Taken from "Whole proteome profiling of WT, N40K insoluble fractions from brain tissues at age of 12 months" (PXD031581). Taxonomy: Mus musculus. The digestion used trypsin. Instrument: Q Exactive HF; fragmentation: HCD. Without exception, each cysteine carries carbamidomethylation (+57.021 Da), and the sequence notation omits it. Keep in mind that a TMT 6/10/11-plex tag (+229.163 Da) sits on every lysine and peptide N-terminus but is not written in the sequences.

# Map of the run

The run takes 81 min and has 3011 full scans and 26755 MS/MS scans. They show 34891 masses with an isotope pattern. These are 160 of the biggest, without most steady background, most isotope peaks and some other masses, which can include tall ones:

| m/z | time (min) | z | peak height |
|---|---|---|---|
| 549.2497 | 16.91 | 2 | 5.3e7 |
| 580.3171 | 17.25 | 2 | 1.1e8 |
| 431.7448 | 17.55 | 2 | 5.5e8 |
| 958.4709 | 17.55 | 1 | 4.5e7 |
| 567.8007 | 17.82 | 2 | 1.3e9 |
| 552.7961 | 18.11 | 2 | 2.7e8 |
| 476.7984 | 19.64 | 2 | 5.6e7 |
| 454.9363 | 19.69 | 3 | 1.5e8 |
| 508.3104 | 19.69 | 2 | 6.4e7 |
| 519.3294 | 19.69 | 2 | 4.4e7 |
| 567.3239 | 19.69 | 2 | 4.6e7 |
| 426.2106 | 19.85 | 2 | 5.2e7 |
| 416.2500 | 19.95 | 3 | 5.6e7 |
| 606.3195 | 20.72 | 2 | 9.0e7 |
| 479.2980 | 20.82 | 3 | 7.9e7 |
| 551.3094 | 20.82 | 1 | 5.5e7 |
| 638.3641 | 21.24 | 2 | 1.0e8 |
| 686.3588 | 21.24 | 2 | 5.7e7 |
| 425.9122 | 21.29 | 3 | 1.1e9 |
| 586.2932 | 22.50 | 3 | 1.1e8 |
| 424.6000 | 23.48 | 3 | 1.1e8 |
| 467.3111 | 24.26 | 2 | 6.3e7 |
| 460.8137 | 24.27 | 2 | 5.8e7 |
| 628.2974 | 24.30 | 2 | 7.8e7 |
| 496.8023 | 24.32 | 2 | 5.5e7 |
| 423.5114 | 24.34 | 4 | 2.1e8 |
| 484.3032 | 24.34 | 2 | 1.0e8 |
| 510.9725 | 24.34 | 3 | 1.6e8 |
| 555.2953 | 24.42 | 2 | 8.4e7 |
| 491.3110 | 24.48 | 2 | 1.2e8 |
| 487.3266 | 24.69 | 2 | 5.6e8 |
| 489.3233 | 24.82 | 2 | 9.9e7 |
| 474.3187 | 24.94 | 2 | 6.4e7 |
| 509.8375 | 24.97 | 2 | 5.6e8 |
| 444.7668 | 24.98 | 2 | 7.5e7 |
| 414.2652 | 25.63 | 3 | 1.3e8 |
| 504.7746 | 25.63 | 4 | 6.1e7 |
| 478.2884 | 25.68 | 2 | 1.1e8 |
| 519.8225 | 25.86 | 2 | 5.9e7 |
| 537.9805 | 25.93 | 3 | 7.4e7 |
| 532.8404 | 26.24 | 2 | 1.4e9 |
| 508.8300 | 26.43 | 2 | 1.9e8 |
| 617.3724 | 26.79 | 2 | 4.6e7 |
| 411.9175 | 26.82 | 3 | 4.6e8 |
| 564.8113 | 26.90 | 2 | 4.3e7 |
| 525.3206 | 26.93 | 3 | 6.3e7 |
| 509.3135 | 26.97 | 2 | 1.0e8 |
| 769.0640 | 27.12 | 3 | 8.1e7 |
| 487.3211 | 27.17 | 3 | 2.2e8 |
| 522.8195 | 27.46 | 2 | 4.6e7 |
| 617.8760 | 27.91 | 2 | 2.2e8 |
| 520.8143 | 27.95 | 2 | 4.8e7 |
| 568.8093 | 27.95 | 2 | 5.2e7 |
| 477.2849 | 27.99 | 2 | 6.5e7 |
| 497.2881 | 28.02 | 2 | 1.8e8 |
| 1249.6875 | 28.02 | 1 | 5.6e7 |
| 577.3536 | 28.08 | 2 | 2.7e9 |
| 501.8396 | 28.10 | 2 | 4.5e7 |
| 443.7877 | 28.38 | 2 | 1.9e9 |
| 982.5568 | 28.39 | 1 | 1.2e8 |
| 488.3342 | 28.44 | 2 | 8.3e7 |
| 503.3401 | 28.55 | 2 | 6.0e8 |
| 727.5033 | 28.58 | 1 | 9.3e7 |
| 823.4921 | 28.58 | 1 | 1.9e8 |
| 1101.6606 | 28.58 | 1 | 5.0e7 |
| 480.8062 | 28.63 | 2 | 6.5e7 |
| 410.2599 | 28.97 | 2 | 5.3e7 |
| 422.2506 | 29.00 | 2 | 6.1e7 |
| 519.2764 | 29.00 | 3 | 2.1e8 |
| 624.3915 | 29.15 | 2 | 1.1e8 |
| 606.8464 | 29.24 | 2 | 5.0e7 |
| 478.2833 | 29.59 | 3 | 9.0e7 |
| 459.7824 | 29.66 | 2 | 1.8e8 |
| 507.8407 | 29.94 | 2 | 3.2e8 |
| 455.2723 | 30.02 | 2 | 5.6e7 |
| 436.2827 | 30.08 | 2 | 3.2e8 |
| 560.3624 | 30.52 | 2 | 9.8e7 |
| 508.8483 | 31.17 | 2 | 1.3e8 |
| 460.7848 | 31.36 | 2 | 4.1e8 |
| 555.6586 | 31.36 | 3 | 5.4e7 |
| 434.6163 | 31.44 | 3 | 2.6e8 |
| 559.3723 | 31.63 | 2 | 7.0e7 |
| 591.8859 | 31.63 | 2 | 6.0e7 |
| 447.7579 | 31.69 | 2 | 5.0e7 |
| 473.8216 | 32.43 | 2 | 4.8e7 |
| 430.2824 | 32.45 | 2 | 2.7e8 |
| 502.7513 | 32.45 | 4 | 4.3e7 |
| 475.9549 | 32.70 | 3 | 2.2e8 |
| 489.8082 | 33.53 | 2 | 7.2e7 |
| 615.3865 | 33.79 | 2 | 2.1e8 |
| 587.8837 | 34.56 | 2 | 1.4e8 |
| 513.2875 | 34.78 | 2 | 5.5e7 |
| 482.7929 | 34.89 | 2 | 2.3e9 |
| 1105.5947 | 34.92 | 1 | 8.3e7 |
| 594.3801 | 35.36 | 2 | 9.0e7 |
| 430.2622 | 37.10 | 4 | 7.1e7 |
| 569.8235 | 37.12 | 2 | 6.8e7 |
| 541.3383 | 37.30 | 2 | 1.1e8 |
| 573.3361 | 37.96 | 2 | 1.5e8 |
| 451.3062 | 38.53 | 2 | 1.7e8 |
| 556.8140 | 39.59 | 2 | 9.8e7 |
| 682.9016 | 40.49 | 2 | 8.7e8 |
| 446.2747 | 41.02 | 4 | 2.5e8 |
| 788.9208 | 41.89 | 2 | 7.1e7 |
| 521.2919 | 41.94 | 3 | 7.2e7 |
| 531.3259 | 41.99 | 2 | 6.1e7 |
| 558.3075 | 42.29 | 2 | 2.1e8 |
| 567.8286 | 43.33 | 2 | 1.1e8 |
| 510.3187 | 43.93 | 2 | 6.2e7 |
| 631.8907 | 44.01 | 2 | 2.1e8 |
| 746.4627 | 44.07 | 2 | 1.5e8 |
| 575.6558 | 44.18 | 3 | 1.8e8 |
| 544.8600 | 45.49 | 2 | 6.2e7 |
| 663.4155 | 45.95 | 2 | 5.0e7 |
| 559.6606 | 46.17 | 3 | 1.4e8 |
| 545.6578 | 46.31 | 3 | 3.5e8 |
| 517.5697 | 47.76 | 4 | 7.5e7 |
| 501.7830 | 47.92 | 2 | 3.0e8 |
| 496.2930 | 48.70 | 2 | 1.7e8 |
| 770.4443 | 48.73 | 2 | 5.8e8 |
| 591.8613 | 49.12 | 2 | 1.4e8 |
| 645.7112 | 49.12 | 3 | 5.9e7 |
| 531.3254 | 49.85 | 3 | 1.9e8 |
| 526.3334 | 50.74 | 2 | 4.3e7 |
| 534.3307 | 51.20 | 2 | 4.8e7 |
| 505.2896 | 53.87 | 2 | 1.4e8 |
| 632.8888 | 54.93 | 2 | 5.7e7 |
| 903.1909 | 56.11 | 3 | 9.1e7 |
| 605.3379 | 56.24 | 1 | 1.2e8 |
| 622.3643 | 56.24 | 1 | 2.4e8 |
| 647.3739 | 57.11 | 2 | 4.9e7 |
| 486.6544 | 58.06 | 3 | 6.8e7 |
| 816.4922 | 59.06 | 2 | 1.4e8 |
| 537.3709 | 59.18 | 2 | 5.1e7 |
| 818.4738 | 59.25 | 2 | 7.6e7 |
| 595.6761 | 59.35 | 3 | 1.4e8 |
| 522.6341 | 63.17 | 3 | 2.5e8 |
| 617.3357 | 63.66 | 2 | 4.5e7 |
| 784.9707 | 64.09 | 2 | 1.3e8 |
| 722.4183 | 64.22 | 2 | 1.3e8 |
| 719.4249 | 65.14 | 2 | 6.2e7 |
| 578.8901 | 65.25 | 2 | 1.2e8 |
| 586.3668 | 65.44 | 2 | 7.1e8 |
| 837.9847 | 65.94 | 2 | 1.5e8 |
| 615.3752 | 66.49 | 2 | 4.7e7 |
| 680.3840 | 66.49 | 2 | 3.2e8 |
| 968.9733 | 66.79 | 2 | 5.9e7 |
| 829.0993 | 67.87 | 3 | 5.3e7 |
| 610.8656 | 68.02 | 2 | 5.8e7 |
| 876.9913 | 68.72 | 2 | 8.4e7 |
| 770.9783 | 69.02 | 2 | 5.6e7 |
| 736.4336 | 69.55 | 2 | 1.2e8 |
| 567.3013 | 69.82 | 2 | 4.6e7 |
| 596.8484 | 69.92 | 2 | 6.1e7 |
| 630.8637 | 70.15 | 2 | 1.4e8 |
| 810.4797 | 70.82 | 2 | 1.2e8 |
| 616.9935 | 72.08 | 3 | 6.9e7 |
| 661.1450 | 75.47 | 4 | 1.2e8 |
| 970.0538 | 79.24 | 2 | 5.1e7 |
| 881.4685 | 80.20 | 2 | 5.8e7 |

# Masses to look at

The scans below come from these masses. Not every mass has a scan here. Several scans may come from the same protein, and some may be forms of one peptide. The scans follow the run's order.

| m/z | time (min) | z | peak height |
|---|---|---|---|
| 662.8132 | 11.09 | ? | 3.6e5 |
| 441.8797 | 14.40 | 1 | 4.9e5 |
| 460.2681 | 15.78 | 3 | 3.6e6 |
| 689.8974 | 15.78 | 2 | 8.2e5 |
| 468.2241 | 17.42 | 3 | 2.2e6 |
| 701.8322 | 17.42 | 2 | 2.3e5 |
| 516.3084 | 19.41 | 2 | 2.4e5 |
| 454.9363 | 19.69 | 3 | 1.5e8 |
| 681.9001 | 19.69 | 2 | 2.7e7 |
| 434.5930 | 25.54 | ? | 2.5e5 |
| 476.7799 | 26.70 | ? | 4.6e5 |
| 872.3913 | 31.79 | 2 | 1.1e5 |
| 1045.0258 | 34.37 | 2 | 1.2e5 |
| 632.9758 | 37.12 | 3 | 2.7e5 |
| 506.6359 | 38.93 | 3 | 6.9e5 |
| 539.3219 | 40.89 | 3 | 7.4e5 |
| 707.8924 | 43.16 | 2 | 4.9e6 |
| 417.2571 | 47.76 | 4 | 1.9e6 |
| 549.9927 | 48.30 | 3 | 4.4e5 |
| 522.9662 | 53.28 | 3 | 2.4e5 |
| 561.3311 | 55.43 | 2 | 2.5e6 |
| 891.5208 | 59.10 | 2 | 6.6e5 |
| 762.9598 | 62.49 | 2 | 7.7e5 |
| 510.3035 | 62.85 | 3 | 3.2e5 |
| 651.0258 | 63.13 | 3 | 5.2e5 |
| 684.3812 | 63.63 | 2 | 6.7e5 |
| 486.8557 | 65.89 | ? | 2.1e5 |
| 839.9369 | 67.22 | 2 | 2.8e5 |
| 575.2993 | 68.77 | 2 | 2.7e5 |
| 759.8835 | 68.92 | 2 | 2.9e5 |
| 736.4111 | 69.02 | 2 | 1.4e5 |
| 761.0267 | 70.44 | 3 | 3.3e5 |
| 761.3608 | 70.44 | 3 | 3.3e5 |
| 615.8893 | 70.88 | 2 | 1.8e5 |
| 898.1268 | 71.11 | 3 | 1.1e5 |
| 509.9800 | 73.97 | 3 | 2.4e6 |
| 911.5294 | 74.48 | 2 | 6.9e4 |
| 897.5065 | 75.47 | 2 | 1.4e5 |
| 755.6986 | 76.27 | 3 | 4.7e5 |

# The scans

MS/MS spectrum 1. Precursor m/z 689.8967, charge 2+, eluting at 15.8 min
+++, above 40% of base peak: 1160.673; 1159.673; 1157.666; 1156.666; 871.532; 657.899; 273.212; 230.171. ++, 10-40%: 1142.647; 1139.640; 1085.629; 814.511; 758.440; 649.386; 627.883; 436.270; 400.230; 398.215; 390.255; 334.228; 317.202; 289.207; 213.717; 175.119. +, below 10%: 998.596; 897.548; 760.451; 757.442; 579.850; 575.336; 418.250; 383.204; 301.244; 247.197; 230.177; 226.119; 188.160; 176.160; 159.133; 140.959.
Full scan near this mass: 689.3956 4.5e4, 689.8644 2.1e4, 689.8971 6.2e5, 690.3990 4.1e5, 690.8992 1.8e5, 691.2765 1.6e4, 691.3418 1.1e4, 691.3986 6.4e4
First choice: STM[Oxidation]GKPQR - near certain
Protein: Large ribosomal subunit protein uL1 (Rpl10a, P53026)
Peak identities:
- y1, 175.119
- y3, 400.230
- y5, 814.511
- b1, 317.202
- b2, 418.250
- y3-NH3, 383.204
- y6-CH4SO, 897.548
- y7-CH4SO, 998.596
- a1, 289.207
- a2, 390.255
- prec-CH4SO^2+, 657.899
- intact tag, 230.171

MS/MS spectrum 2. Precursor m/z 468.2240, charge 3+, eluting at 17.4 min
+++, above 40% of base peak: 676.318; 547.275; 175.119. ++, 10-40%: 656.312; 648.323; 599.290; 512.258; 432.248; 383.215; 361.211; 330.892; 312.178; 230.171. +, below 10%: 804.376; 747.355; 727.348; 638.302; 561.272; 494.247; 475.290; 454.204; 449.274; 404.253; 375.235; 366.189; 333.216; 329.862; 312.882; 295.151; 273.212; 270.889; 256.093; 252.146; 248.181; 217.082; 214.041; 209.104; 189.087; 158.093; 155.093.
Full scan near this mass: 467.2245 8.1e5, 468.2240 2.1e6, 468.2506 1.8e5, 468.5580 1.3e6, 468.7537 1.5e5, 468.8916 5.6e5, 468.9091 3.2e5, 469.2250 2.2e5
First choice: MADEAGSEAHR - near certain
Protein: Fibrinogen alpha chain (Fga, E9PV24)
Peak identities:
- y1, 175.119
- y2, 312.178
- y3, 383.215
- y4, 512.258
- y5, 599.290
- y6, 656.312
- y7, 727.348
- b1, 361.211
- b2, 432.248
- b3, 547.275
- b4, 676.318
- b5, 747.355
- b6, 804.376
- y1-NH3, 158.093
- y2-NH3, 295.151
- y3-NH3, 366.189
- y4-H2O, 494.247
- y6-H2O, 638.302
- a1, 333.216
- a2, 404.253
- a4, 648.323
- SE-CO internal, 189.087
- AH internal, 209.104
- SE internal, 217.082
- intact tag, 230.171

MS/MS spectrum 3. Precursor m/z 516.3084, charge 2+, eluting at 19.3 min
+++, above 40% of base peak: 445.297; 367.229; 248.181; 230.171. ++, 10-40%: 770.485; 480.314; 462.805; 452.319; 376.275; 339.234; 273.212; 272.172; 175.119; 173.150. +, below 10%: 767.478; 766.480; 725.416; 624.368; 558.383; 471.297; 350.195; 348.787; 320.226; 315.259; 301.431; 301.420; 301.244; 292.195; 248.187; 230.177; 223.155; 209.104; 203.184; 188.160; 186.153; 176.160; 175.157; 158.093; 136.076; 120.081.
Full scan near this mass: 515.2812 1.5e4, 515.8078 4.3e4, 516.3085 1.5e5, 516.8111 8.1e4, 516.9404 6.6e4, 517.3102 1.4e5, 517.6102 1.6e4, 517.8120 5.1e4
First choice: no peptide assigned

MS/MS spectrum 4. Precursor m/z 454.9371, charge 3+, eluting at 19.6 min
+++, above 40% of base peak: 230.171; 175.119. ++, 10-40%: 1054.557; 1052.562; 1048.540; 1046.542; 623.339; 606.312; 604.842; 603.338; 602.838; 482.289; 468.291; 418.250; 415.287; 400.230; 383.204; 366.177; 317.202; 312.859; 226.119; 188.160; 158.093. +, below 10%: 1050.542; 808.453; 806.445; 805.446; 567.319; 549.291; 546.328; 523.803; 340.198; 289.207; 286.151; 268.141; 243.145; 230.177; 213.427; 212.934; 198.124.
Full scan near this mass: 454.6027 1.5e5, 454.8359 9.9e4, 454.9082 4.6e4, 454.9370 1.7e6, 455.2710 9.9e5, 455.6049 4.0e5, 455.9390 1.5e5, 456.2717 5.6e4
Compared with scan 1, the neutral mass is about 15.99 Da lighter. Recurring here: scan 1's b1, b2, y1 and y3.
First choice: STMGKPQR - near certain
Protein: Large ribosomal subunit protein uL1 (Rpl10a, P53026)
Peak identities:
- y1, 175.119
- y3, 400.230
- y7^2+, 523.803
- b1, 317.202
- b2, 418.250
- b3, 549.291
- b4, 606.312
- b5^2+, 482.289
- y1-NH3, 158.093
- y2-NH3, 286.151
- y3-NH3, 383.204
- a1, 289.207
- MGK internal, 546.328
- intact tag, 230.171

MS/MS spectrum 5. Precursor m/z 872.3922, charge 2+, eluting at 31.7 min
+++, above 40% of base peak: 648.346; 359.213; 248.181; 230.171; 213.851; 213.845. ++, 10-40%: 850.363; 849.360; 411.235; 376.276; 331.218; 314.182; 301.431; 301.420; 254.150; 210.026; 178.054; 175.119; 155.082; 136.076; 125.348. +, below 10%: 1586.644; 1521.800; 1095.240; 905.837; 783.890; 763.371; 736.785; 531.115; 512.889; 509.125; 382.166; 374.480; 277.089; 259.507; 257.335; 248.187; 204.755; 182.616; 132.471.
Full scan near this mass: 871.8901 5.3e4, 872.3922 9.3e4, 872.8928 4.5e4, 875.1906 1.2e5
First choice: not identified

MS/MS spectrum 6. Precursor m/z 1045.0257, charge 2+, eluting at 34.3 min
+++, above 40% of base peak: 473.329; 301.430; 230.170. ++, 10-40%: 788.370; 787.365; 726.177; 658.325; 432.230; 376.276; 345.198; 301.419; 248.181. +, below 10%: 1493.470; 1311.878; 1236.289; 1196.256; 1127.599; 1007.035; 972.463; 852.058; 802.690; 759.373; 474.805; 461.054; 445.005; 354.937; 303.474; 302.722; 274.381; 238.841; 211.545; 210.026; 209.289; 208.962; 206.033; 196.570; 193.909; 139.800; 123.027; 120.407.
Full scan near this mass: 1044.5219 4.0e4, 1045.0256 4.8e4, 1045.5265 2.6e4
First choice: DSPEEPSAENQAMPK as its M+1 isotope - very likely
Protein: Neurabin-1 (Ppp1r9a, H3BJD6)
Peak identities:
- y1, 376.276
- y2, 473.329
- b1, 345.198
- b2, 432.230
- b4, 658.325
- b5, 787.365
- a5, 759.373
- intact tag, 230.170
- b5 iso1, 788.370

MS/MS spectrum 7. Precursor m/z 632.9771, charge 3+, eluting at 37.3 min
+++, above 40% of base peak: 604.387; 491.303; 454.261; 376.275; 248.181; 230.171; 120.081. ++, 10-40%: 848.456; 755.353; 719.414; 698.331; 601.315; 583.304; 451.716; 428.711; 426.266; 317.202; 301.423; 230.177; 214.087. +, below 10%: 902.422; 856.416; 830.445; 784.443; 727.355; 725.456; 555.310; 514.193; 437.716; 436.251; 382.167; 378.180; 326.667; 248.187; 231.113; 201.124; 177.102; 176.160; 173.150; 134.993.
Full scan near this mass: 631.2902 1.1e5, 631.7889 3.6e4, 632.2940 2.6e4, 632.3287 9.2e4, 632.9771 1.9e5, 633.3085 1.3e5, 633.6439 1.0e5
First choice: not identified

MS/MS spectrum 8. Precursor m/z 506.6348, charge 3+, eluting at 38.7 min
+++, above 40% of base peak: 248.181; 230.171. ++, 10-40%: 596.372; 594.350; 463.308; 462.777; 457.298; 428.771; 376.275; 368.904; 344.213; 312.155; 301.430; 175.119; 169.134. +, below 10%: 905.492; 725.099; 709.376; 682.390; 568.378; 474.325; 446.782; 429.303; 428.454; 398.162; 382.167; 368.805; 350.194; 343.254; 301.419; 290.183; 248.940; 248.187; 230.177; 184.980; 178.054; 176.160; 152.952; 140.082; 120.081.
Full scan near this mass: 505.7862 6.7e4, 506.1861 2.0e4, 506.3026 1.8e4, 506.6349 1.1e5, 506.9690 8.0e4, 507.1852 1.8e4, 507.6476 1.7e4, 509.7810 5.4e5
First choice: NLRPVDMSK - near certain
Protein: EH domain-binding protein 1 (Ehbp1, Q69ZW3)
Peak identities:
- y1, 376.275
- y2, 463.308
- y3, 594.350
- y4, 709.376
- y6, 905.492
- b1, 344.213
- b2, 457.298
- b6^2+, 462.777
- b3-NH3, 596.372
- a2, 429.303
- PVD internal, 312.155
- intact tag, 230.171

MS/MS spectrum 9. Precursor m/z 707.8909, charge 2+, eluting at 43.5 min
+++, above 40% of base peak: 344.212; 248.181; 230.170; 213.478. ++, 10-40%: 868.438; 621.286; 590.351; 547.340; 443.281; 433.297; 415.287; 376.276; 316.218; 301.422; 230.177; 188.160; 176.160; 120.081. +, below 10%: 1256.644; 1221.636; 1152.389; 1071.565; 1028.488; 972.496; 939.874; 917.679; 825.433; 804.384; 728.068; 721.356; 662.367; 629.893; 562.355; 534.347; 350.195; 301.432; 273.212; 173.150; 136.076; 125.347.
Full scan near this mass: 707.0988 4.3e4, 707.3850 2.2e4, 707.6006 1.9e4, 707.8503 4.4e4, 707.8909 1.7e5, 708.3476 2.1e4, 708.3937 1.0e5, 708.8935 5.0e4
First choice: NVFYDNGK - near certain
Protein: Kinase suppressor of Ras 2 (Ksr2, Q3UVC0) (or a close relative)
Peak identities:
- y1, 376.276
- y2, 433.297
- y3, 547.340
- y4, 662.367
- y5, 825.433
- y6, 972.496
- y7, 1071.565
- b1, 344.212
- b2, 443.281
- b3, 590.351
- b5, 868.438
- a1, 316.218
- a2, 415.287
- a3, 562.355
- F immonium, 120.081
- Y immonium, 136.076
- intact tag, 230.170

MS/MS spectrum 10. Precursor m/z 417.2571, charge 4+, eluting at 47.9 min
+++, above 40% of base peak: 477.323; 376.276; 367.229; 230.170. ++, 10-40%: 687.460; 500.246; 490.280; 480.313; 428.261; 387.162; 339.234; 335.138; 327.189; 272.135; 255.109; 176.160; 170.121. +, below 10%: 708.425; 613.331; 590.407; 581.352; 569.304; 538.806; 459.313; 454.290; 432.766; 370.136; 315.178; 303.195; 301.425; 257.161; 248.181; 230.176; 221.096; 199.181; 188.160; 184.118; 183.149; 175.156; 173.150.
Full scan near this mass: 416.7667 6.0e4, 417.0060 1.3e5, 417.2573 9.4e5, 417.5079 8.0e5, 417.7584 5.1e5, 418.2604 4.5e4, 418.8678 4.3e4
First choice: HLLDRDPLTK - near certain
Protein: Copine-7 (Cpne7, Q0VE82)
Peak identities:
- y1, 376.276
- y2, 477.323
- y3, 590.407
- y4, 687.460
- b1, 367.229
- b1^2+, 184.118
- b2, 480.313
- b4, 708.425
- b5^2+, 432.766
- b6^2+, 490.280
- b6^3+, 327.189
- b7^2+, 538.806
- y2-H2O, 459.313
- a1, 339.234
- DR internal, 272.135
- DRD internal, 387.162
- LDRD internal, 500.246
- intact tag, 230.170

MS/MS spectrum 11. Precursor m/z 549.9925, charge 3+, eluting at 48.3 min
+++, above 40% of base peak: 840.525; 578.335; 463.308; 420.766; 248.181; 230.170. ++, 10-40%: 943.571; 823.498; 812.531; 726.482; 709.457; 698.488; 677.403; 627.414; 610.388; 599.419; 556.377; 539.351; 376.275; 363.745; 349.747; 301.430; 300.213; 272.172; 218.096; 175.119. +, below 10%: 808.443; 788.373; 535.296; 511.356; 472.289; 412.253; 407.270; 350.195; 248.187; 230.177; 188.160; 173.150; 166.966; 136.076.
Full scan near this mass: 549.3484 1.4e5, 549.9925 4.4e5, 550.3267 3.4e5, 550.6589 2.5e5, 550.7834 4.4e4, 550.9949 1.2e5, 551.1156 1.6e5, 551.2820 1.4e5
First choice: RGLAVNMVDSK - near certain
Protein: ATP-dependent RNA helicase DDX19A (Ddx19a, Q61655)
Peak identities:
- y1, 376.275
- y2, 463.308
- y3, 578.335
- y4, 677.403
- y5, 808.443
- b3, 556.377
- b4, 627.414
- b5, 726.482
- b5^2+, 363.745
- b6, 840.525
- b6^2+, 420.766
- b3-NH3, 539.351
- b4-NH3, 610.388
- b5-NH3, 709.457
- b6-NH3, 823.498
- b6-NH3^2+, 412.253
- a4, 599.419
- a5, 698.488
- a6, 812.531
- intact tag, 230.170

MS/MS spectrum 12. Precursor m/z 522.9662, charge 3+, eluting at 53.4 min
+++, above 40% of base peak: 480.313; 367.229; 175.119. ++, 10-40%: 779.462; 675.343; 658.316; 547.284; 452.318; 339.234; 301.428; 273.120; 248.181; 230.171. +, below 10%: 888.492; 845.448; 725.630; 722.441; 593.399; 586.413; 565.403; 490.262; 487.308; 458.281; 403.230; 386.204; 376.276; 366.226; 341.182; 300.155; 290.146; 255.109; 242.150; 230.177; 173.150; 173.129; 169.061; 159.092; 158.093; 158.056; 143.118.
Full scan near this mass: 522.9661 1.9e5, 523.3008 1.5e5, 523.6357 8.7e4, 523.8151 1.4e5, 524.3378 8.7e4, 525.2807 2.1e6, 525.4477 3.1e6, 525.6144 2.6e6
First choice: HIIEGLQGSLDR - near certain
Protein: Potassium voltage-gated channel, shaker-related subfamily, beta member 3 (Kcnab3, Q8VD73)
Peak identities:
- y1, 175.119
- y2, 290.146
- y3, 403.230
- y4, 490.262
- y5, 547.284
- y6, 675.343
- y8, 845.448
- b1, 367.229
- b2, 480.313
- b3, 593.399
- b4, 722.441
- b5, 779.462
- y1-NH3, 158.093
- y2-NH3, 273.120
- y3-NH3, 386.204
- y6-NH3, 658.316
- a1, 339.234
- a2, 452.318
- a3, 565.403
- LQ internal, 242.150
- IEG internal, 300.155
- intact tag, 230.171

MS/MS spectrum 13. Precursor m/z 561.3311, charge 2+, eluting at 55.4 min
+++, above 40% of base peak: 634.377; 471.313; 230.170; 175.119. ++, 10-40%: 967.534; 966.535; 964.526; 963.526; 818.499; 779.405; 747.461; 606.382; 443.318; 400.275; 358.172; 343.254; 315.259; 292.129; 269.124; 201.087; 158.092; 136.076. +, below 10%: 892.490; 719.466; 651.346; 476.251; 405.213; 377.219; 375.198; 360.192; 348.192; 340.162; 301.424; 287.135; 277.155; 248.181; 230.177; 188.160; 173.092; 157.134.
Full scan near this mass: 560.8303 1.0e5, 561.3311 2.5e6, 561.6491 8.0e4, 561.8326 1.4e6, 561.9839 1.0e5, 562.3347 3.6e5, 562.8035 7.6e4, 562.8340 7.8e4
First choice: IGAYLAER - near certain
Protein: Protein EFR3 homolog A (Efr3a, Q8BG67)
Peak identities:
- y1, 175.119
- y3, 375.198
- y5, 651.346
- y7, 779.405
- b1, 343.254
- b2, 400.275
- b3, 471.313
- b4, 634.377
- b5, 747.461
- b6, 818.499
- y1-NH3, 158.092
- y2-NH3, 287.135
- y3-NH3, 358.172
- a1, 315.259
- a3, 443.318
- a4, 606.382
- a5, 719.466
- AE-CO internal, 173.092
- AE internal, 201.087
- YL internal, 277.155
- GAY internal, 292.129
- AYL internal, 348.192
- GAYL internal, 405.213
- Y immonium, 136.076
- intact tag, 230.170

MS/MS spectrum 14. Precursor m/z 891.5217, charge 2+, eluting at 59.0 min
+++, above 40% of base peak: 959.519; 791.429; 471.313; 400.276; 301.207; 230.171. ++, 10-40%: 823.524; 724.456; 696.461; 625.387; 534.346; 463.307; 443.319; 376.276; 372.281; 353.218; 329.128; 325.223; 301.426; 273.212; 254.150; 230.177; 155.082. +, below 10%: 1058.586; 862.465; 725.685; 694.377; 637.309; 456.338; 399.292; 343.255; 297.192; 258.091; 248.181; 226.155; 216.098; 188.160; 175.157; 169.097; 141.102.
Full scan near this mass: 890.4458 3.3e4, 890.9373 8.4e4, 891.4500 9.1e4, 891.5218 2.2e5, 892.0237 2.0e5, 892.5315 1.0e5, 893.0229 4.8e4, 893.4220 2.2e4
First choice: AVAPGVVPAPCASK - near certain
Protein: Copine-7 (Cpne7, Q0VE82)
Peak identities:
- y1, 376.276
- y2, 463.307
- y3, 534.346
- y4, 694.377
- y5, 791.429
- y6, 862.465
- y7, 959.519
- y8, 1058.586
- b1, 301.207
- b2, 400.276
- b3, 471.313
- b5, 625.387
- b6, 724.456
- b7, 823.524
- a1, 273.212
- a2, 372.281
- a3, 443.319
- a6, 696.461
- AP-CO internal, 141.102
- PG internal, 155.082
- AP internal, 169.097
- PGV internal, 254.150
- PC internal, 258.091
- APC internal, 329.128
- PGVV internal, 353.218
- intact tag, 230.171

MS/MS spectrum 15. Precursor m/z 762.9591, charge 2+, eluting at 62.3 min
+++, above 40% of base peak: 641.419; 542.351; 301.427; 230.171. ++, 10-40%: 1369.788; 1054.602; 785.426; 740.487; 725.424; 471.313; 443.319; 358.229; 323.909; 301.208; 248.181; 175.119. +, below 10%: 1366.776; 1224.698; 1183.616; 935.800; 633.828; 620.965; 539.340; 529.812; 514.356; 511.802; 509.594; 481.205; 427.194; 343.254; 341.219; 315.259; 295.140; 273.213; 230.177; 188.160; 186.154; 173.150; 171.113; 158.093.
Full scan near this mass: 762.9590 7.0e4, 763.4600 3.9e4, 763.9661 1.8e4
First choice: AGLAVVPTNNALR - near certain
Protein: Nuclear protein MDM1 (Mdm1, Q9D067)
Peak identities:
- y1, 175.119
- y7, 785.426
- y10, 1054.602
- y12, 1224.698
- b1, 301.208
- b2, 358.229
- b3, 471.313
- b4, 542.351
- b5, 641.419
- b6, 740.487
- y1-NH3, 158.093
- a1, 273.213
- a3, 443.319
- a4, 514.356
- GL internal, 171.113
- GLAV internal, 341.219
- PTNN internal, 427.194
- intact tag, 230.171

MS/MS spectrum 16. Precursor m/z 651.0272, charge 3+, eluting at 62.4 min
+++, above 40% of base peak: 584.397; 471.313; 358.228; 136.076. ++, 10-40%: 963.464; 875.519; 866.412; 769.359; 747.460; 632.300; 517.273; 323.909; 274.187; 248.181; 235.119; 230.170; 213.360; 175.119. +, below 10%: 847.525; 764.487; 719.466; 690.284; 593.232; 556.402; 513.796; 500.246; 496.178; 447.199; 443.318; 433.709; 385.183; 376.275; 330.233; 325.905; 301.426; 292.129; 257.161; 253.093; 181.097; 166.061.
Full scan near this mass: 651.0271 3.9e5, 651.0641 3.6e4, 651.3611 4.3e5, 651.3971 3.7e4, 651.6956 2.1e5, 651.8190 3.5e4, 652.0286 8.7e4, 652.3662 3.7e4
First choice: QLLYQLPPHDNEVR - near certain
Protein: Prickle-like protein 1 (Prickle1, Q3U5C7)
Peak identities:
- y1, 175.119
- y2, 274.187
- y4, 517.273
- y5, 632.300
- y6, 769.359
- y6^2+, 385.183
- y7, 866.412
- y7^2+, 433.709
- y8, 963.464
- b1, 358.228
- b2, 471.313
- b3, 584.397
- b4, 747.460
- b5, 875.519
- y2-NH3, 257.161
- y4-NH3, 500.246
- a1, 330.233
- a2, 443.318
- a3, 556.402
- a4, 719.466
- a5, 847.525
- PH internal, 235.119
- HD internal, 253.093
- YQ internal, 292.129
- PPHD internal, 447.199
- HDNE internal, 496.178
- PHDNE internal, 593.232
- PPHDNE internal, 690.284
- Y immonium, 136.076
- intact tag, 230.170

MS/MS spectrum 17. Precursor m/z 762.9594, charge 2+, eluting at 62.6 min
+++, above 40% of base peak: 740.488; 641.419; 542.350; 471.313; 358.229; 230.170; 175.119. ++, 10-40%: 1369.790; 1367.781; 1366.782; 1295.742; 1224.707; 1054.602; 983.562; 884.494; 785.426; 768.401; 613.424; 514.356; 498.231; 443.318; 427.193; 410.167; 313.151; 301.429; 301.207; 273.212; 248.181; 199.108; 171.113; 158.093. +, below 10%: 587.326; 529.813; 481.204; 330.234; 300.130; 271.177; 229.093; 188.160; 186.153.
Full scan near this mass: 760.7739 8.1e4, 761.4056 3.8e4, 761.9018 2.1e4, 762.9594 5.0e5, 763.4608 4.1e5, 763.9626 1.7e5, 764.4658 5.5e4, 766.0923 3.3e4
Same precursor as scan 15 and at about the same time. The peaks in common include that scan's b3, b4, b5, b6, y1, y7, y10 and y12.
First choice: AGLAVVPTNNALR - near certain
Protein: Nuclear protein MDM1 (Mdm1, Q9D067)
Peak identities:
- y1, 175.119
- y5, 587.326
- y7, 785.426
- y8, 884.494
- y9, 983.562
- y10, 1054.602
- y12, 1224.707
- b1, 301.207
- b2, 358.229
- b3, 471.313
- b4, 542.350
- b5, 641.419
- b6, 740.488
- y1-NH3, 158.093
- y2-NH3, 271.177
- y7-NH3, 768.401
- a1, 273.212
- a2, 330.234
- a3, 443.318
- a4, 514.356
- a5, 613.424
- GL internal, 171.113
- PT internal, 199.108
- NN internal, 229.093
- NNA internal, 300.130
- PTN internal, 313.151
- PTNN internal, 427.193
- PTNNA internal, 498.231
- intact tag, 230.170

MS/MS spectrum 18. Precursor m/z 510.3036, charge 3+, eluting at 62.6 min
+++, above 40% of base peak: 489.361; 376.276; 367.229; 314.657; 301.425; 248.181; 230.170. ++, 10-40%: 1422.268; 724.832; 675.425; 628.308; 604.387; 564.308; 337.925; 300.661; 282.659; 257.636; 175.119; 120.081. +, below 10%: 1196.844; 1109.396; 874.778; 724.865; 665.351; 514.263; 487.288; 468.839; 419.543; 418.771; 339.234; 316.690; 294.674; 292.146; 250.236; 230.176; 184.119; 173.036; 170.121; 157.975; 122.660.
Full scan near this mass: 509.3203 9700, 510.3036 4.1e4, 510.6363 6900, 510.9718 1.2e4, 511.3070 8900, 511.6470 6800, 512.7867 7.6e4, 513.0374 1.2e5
First choice: HM[Oxidation]NLLADLK - near certain
Protein: Phosphodiesterase (Pde4d, E9PVU7)
Peak identities:
- y1, 376.276
- y2, 489.361
- y3, 604.387
- y4, 675.425
- b1, 367.229
- b1^2+, 184.119
- b2, 514.263
- b2^2+, 257.636
- b3, 628.308
- b3^2+, 314.657
- b3-CH4SO, 564.308
- a1, 339.234
- intact tag, 230.170

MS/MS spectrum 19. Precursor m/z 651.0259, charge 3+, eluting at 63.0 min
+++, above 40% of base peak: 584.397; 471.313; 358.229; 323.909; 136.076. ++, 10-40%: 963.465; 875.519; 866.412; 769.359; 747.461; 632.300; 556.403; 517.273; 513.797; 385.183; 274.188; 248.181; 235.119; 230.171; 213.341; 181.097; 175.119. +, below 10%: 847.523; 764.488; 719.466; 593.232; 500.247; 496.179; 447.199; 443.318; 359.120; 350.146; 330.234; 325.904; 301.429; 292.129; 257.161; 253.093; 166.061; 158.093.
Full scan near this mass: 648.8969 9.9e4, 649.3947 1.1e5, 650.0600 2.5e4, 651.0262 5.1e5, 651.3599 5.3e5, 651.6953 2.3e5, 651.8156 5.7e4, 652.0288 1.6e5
Same precursor as scan 16. Recurring here: that scan's y1, y2, y4, y5, y6, y6^2+, y7 and y8.
First choice: QLLYQLPPHDNEVR - near certain
Protein: Prickle-like protein 1 (Prickle1, Q3U5C7)
Peak identities:
- y1, 175.119
- y2, 274.188
- y4, 517.273
- y5, 632.300
- y6, 769.359
- y6^2+, 385.183
- y7, 866.412
- y8, 963.465
- b1, 358.229
- b2, 471.313
- b3, 584.397
- b4, 747.461
- b5, 875.519
- y1-NH3, 158.093
- y2-NH3, 257.161
- y4-NH3, 500.247
- a1, 330.234
- a2, 443.318
- a3, 556.403
- a4, 719.466
- a5, 847.523
- PH internal, 235.119
- HD internal, 253.093
- YQ internal, 292.129
- PHD internal, 350.146
- DNE internal, 359.120
- PPHD internal, 447.199
- HDNE internal, 496.179
- PHDNE internal, 593.232
- Y immonium, 136.076
- intact tag, 230.171

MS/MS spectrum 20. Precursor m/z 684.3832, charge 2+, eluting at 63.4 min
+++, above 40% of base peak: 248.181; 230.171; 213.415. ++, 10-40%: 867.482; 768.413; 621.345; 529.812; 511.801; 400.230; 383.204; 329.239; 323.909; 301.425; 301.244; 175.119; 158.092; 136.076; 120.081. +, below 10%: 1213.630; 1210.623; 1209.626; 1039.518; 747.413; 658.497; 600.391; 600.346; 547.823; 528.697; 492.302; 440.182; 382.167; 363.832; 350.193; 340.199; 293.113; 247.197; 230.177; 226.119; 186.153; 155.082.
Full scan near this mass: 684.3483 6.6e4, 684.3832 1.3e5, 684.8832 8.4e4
First choice: VYEFVTPGAR - near certain
Protein: Interferon regulatory factor 3 (Irf3, P70671)
Peak identities:
- y1, 175.119
- y4, 400.230
- y6, 600.346
- y7, 747.413
- y9, 1039.518
- b1, 329.239
- b2, 492.302
- b3, 621.345
- b4, 768.413
- b5, 867.482
- y1-NH3, 158.092
- y4-NH3, 383.204
- a1, 301.244
- PGA internal, 226.119
- YEF internal, 440.182
- F immonium, 120.081
- Y immonium, 136.076
- intact tag, 230.171

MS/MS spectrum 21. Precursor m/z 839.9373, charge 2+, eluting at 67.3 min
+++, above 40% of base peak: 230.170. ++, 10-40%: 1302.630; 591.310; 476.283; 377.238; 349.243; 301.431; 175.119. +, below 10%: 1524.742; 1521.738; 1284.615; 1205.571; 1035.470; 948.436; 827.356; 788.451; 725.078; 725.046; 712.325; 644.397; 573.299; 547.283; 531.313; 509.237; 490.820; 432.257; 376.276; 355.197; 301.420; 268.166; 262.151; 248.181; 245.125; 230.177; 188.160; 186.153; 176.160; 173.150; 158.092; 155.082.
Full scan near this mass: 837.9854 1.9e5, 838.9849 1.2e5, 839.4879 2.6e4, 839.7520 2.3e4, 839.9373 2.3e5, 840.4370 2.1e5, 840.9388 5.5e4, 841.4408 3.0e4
First choice: FPGLSGNADDTLSR - near certain
Protein: Prickle-like protein 1 (Prickle1, Q3U5C7)
Peak identities:
- y1, 175.119
- y2, 262.151
- y4, 476.283
- y5, 591.310
- y9, 948.436
- y10, 1035.470
- y12, 1205.571
- y13, 1302.630
- b1, 377.238
- b3, 531.313
- b4, 644.397
- b6, 788.451
- y1-NH3, 158.092
- y2-NH3, 245.125
- y5-H2O, 573.299
- y10-H2O^2+, 509.237
- y13-H2O, 1284.615
- a1, 349.243
- PG internal, 155.082
- PGL internal, 268.166
- PGLS internal, 355.197
- intact tag, 230.170

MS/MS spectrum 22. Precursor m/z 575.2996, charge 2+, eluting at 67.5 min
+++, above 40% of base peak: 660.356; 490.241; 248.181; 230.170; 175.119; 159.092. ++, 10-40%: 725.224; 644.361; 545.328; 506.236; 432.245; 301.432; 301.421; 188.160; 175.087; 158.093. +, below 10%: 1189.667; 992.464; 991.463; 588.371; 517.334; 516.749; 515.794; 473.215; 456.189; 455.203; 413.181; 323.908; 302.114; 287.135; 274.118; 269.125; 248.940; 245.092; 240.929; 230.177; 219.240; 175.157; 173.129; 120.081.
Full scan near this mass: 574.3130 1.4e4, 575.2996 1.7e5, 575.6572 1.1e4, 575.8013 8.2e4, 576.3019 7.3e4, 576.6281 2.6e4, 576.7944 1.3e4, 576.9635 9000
First choice: none found

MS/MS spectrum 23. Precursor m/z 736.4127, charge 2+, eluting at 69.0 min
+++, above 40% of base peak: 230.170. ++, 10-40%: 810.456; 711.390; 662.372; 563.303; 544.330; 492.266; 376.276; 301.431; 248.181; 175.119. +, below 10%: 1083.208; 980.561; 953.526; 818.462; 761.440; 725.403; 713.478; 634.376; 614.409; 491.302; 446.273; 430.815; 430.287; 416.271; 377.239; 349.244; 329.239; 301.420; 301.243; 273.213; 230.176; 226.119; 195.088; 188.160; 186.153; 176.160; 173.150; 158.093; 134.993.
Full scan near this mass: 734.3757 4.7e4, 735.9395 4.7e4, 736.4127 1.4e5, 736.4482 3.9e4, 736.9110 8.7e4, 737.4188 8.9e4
First choice: FDAVVGYKD - near certain
Protein: Estradiol 17-beta-dehydrogenase 11 (Hsd17b11, Q9EQ06)
Peak identities:
- y2, 491.302
- y4, 711.390
- y5, 810.456
- y7, 980.561
- b1, 377.239
- b2, 492.266
- b3, 563.303
- b4, 662.372
- b5, 761.440
- b6, 818.462
- a1, 349.244
- a4, 634.376
- intact tag, 230.170

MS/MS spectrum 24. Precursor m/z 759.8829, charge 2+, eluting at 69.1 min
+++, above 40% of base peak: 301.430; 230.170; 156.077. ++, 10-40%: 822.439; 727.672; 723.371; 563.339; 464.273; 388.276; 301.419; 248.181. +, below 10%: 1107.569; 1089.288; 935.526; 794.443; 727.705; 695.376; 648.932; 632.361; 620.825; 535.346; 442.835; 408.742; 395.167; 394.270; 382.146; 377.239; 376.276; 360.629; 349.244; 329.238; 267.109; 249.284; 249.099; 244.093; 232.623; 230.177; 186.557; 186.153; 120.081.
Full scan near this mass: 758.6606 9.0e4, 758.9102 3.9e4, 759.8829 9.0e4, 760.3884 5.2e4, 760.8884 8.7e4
First choice: FSVCVLGDQQH - near certain
Protein: Large ribosomal subunit protein uL1 (Rpl10a, P53026)
Peak identities:
- y1, 156.077
- b1, 377.239
- b2, 464.273
- b3, 563.339
- b4, 723.371
- b5, 822.439
- b6, 935.526
- b8, 1107.569
- y2-NH3, 267.109
- y3-NH3, 395.167
- a1, 349.244
- a3, 535.346
- a4, 695.376
- a5, 794.443
- F immonium, 120.081
- intact tag, 230.170

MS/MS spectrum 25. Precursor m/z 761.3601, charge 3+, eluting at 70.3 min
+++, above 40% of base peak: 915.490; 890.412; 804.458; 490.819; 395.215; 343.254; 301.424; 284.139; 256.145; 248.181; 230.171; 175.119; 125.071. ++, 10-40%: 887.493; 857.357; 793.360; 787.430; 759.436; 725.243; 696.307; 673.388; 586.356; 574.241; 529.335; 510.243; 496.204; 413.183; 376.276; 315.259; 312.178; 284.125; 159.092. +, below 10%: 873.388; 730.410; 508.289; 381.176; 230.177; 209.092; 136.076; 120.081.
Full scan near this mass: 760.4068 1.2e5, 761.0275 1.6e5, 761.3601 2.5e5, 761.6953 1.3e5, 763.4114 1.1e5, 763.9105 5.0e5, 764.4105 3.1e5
First choice: LWGSGGQPWEPPADDM[Oxidation]HR as its M+1 isotope - very likely
Protein: Spermatogenesis-associated protein 2-like protein (Spata2l, Q8BNN1)
Peak identities:
- y1, 175.119
- y2, 312.178
- y4, 574.241
- y7, 857.357
- b1, 343.254
- b2, 529.335
- b3, 586.356
- b4, 673.388
- b5, 730.410
- b6, 787.430
- b7, 915.490
- y3-CH4SO, 395.215
- y4-CH4SO, 510.243
- y6-CH4SO, 696.307
- y7-CH4SO, 793.360
- y8-CH4SO, 890.412
- a1, 315.259
- a6, 759.436
- a7, 887.493
- PAD internal, 284.125
- PPAD internal, 381.176
- PWE internal, 413.183
- PPADD internal, 496.204
- W immonium, 159.092
- intact tag, 230.171

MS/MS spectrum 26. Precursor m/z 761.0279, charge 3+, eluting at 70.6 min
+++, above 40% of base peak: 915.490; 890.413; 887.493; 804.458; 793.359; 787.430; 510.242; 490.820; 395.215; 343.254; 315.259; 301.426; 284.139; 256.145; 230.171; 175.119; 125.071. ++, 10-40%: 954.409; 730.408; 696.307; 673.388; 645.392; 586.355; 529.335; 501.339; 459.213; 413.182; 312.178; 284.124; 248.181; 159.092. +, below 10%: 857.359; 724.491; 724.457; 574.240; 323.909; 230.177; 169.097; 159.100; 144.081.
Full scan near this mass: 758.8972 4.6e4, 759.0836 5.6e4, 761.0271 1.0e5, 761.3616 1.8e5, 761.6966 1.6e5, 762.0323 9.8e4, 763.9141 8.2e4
First choice: LWGSGGQPWEPPADDM[Oxidation]HR - near certain
Protein: Spermatogenesis-associated protein 2-like protein (Spata2l, Q8BNN1)
Peak identities:
- y1, 175.119
- y2, 312.178
- y3, 459.213
- y4, 574.240
- y7, 857.359
- y8, 954.409
- b1, 343.254
- b2, 529.335
- b3, 586.355
- b4, 673.388
- b5, 730.408
- b6, 787.430
- b7, 915.490
- y3-CH4SO, 395.215
- y4-CH4SO, 510.242
- y6-CH4SO, 696.307
- y7-CH4SO, 793.359
- y8-CH4SO, 890.413
- a1, 315.259
- a2, 501.339
- a4, 645.392
- a7, 887.493
- PAD internal, 284.124
- PWE internal, 413.182
- W immonium, 159.092
- intact tag, 230.171

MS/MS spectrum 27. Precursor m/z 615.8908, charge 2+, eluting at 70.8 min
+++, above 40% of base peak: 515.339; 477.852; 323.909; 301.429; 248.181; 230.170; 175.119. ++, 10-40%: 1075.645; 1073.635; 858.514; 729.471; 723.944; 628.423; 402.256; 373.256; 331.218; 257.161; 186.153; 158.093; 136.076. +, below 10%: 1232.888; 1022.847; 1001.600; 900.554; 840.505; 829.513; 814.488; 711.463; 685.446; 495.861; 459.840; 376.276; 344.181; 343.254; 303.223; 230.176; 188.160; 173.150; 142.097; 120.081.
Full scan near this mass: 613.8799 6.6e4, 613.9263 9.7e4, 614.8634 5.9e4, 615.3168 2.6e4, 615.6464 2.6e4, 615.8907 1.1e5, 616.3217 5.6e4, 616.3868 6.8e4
First choice: TALITEVVR - very likely
Protein: C2 domain-containing protein 3 (C2cd3, Q52KB6)
Peak identities:
- y1, 175.119
- y3, 373.256
- y7, 829.513
- y8, 900.554
- b1, 331.218
- b2, 402.256
- b3, 515.339
- b4, 628.423
- b5, 729.471
- b6, 858.514
- y1-NH3, 158.093
- y2-NH3, 257.161
- b5-H2O, 711.463
- b6-H2O, 840.505
- a1, 303.223
- ITE internal, 344.181
- intact tag, 230.170

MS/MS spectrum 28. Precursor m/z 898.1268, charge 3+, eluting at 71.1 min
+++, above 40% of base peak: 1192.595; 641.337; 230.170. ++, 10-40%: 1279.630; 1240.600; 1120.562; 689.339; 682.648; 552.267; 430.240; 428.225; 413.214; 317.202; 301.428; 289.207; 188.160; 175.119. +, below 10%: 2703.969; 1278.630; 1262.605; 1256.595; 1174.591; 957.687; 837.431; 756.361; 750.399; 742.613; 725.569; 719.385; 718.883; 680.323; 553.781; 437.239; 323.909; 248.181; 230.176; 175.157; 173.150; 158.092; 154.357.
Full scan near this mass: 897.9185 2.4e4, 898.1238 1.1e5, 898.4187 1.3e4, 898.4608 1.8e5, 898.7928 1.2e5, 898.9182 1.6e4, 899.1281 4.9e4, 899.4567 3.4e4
First choice: no reliable match

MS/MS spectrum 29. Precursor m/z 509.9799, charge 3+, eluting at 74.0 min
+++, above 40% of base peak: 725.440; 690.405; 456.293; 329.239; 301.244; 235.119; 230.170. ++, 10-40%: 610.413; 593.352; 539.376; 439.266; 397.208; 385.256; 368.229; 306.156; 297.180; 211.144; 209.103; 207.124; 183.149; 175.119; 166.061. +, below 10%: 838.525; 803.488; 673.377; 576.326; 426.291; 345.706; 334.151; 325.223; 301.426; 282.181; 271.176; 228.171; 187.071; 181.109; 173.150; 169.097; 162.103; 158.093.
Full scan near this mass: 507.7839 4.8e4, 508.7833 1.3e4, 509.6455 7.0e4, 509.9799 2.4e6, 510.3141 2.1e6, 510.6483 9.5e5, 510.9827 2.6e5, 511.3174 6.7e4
First choice: VPLADIPHAPIR - near certain
Protein: Dual specificity protein phosphatase 14 (Dusp14, Q9JLY7)
Peak identities:
- y1, 175.119
- y3, 385.256
- y4, 456.293
- y5, 593.352
- y5^2+, 297.180
- y6, 690.405
- y6^2+, 345.706
- y7, 803.488
- b1, 329.239
- b2, 426.291
- b3, 539.376
- b4, 610.413
- b5, 725.440
- b6, 838.525
- y1-NH3, 158.093
- y2-NH3, 271.176
- y3-NH3, 368.229
- y4-NH3, 439.266
- y5-NH3, 576.326
- y6-NH3, 673.377
- a1, 301.244
- AP internal, 169.097
- HA-CO internal, 181.109
- PL-CO internal, 183.149
- AD internal, 187.071
- PH-CO internal, 207.124
- HA internal, 209.103
- PL internal, 211.144
- PH internal, 235.119
- PLA internal, 282.181
- PHA internal, 306.156
- PLAD internal, 397.208
- intact tag, 230.170

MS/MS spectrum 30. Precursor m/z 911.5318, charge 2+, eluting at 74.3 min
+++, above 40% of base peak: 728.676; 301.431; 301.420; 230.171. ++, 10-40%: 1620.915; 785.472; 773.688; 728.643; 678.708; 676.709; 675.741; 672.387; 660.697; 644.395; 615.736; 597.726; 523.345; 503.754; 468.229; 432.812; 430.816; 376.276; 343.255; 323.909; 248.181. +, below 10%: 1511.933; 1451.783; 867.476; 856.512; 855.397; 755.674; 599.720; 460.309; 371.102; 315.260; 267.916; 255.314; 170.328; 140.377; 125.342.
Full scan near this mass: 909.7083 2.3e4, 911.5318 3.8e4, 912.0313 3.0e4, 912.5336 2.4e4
First choice: LSQNIAVQTDFK - near certain
Protein: RING finger protein 214 (Rnf214, Q8BFU3)
Peak identities:
- y1, 376.276
- y2, 523.345
- y5, 867.476
- b1, 343.255
- b4, 672.387
- b5, 785.472
- b6, 856.512
- a1, 315.260
- a4, 644.395
- intact tag, 230.171

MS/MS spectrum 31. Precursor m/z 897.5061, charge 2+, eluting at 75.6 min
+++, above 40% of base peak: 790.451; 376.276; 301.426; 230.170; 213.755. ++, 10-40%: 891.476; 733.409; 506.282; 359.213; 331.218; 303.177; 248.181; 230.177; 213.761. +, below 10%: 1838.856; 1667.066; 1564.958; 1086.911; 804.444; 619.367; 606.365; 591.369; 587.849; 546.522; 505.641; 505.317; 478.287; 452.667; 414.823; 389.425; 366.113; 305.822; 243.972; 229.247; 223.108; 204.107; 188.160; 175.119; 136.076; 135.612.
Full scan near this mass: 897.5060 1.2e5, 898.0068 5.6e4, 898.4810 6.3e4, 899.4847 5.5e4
First choice: EFLNASLPSTEK - near certain
Protein: Gamma-tubulin complex component 5 (Tubgcp5, Q8BKN5)
Peak identities:
- y1, 376.276
- y2, 505.317
- y3, 606.365
- y5, 790.451
- b1, 359.213
- b2, 506.282
- b3, 619.367
- b4, 733.409
- b5, 804.444
- b6, 891.476
- a1, 331.218
- a2, 478.287
- a3, 591.369
- intact tag, 230.170

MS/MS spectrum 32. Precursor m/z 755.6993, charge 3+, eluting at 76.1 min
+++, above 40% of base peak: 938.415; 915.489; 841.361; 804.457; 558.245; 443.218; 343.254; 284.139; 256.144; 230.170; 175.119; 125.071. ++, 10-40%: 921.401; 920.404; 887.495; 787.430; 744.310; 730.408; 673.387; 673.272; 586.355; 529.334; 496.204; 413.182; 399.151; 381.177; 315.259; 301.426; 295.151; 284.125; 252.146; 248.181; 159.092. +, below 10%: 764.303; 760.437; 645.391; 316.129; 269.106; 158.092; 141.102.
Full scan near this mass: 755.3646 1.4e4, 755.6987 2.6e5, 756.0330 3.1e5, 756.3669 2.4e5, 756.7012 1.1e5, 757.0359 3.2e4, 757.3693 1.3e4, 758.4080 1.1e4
Relative to scan 26, this peptide measures about 15.99 Da lighter. Recurring here: scan 26's b1, b2, b3, b4, b5, b6, b7 and y1. Shifted by that mass: that scan's y3 to 443.218, y4 to 558.245, y7 to 841.361, y8 to 938.415.
First choice: LWGSGGQPWEPPADDMHR - near certain
Protein: Spermatogenesis-associated protein 2-like protein (Spata2l, Q8BNN1)
Peak identities:
- y1, 175.119
- y3, 443.218
- y4, 558.245
- y5, 673.272
- y6, 744.310
- y7, 841.361
- y8, 938.415
- b1, 343.254
- b2, 529.334
- b3, 586.355
- b4, 673.387
- b5, 730.408
- b6, 787.430
- b7, 915.489
- y1-NH3, 158.092
- y2-NH3, 295.151
- y8-H2O, 920.404
- a1, 315.259
- a4, 645.391
- a7, 887.495
- PW-CO internal, 256.144
- MH internal, 269.106
- PAD internal, 284.125
- PW internal, 284.139
- WE internal, 316.129
- PPAD internal, 381.177
- PADD internal, 399.151
- PWE internal, 413.182
- PPADD internal, 496.204
- W immonium, 159.092
- intact tag, 230.170
- y8-H2O iso1, 921.401

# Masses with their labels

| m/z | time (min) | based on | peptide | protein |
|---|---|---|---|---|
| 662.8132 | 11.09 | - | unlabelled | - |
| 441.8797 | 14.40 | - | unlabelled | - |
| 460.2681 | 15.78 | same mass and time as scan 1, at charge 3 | STM[Oxidation]GKPQR | Rpl10a |
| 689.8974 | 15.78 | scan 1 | STM[Oxidation]GKPQR | Rpl10a |
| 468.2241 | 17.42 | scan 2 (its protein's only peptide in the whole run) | MADEAGSEAHR | Fga (rests on one peptide) |
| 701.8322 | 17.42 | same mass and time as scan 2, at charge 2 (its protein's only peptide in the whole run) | MADEAGSEAHR | Fga (rests on one peptide) |
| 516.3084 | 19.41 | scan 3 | unlabelled | - |
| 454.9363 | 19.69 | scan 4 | STMGKPQR | Rpl10a |
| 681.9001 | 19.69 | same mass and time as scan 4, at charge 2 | STMGKPQR | Rpl10a |
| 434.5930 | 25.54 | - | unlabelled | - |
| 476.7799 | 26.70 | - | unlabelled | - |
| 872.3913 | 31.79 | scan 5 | unlabelled | - |
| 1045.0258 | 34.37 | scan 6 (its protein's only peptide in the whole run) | DSPEEPSAENQAMPK as its M+1 isotope | Ppp1r9a (rests on one peptide) |
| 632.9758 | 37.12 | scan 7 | unlabelled | - |
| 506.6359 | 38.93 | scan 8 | NLRPVDMSK | Ehbp1 |
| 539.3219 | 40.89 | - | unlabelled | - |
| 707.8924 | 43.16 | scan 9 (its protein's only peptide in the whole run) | NVFYDNGK | Ksr2 (or a close relative) (rests on one peptide) |
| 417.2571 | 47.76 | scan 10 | HLLDRDPLTK | Cpne7 |
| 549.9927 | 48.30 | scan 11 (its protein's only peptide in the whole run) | RGLAVNMVDSK | Ddx19a (rests on one peptide) |
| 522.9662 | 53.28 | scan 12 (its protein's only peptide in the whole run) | HIIEGLQGSLDR | Kcnab3 (rests on one peptide) |
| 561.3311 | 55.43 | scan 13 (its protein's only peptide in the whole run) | IGAYLAER | Efr3a (rests on one peptide) |
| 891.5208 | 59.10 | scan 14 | AVAPGVVPAPCASK | Cpne7 |
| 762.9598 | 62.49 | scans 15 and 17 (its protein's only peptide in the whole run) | AGLAVVPTNNALR | Mdm1 (rests on one peptide) |
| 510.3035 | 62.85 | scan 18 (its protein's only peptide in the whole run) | HM[Oxidation]NLLADLK | Pde4d (rests on one peptide) |
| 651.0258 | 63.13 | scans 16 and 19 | QLLYQLPPHDNEVR | Prickle1 |
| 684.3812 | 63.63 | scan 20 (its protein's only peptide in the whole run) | VYEFVTPGAR | Irf3 (rests on one peptide) |
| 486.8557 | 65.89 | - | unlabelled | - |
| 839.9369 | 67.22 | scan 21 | FPGLSGNADDTLSR | Prickle1 |
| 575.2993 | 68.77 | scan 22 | unlabelled | - |
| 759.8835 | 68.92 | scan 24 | FSVCVLGDQQH | Rpl10a |
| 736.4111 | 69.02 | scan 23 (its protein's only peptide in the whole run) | FDAVVGYKD | Hsd17b11 (rests on one peptide) |
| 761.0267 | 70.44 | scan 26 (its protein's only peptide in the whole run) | LWGSGGQPWEPPADDM[Oxidation]HR | Spata2l (rests on one peptide) |
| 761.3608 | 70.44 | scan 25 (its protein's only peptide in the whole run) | LWGSGGQPWEPPADDM[Oxidation]HR as its M+1 isotope | Spata2l (rests on one peptide) |
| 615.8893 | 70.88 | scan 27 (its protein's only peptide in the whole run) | TALITEVVR | C2cd3 (rests on one peptide) |
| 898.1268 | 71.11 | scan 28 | unlabelled | - |
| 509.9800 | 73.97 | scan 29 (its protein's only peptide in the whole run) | VPLADIPHAPIR | Dusp14 (rests on one peptide) |
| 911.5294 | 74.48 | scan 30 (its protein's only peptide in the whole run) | LSQNIAVQTDFK | Rnf214 (rests on one peptide) |
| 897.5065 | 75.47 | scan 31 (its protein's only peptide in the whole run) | EFLNASLPSTEK | Tubgcp5 (rests on one peptide) |
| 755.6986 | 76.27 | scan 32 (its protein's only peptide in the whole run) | LWGSGGQPWEPPADDMHR | Spata2l (rests on one peptide) |

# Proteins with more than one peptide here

- Scans 1, 4 and 24: 2 peptides of Large ribosomal subunit protein uL1 (Rpl10a, P53026). These scans cover residues 63-73 and 208-215 of its 217 residues.
- Scans 10 and 14: 2 peptides of Copine-7 (Cpne7, Q0VE82). These scans cover residues 8-21 and 30-39 of its 557 residues.
- Scans 16, 19 and 21: 2 peptides of Prickle-like protein 1 (Prickle1, Q3U5C7). These scans cover residues 71-84 and 360-373 of its 832 residues.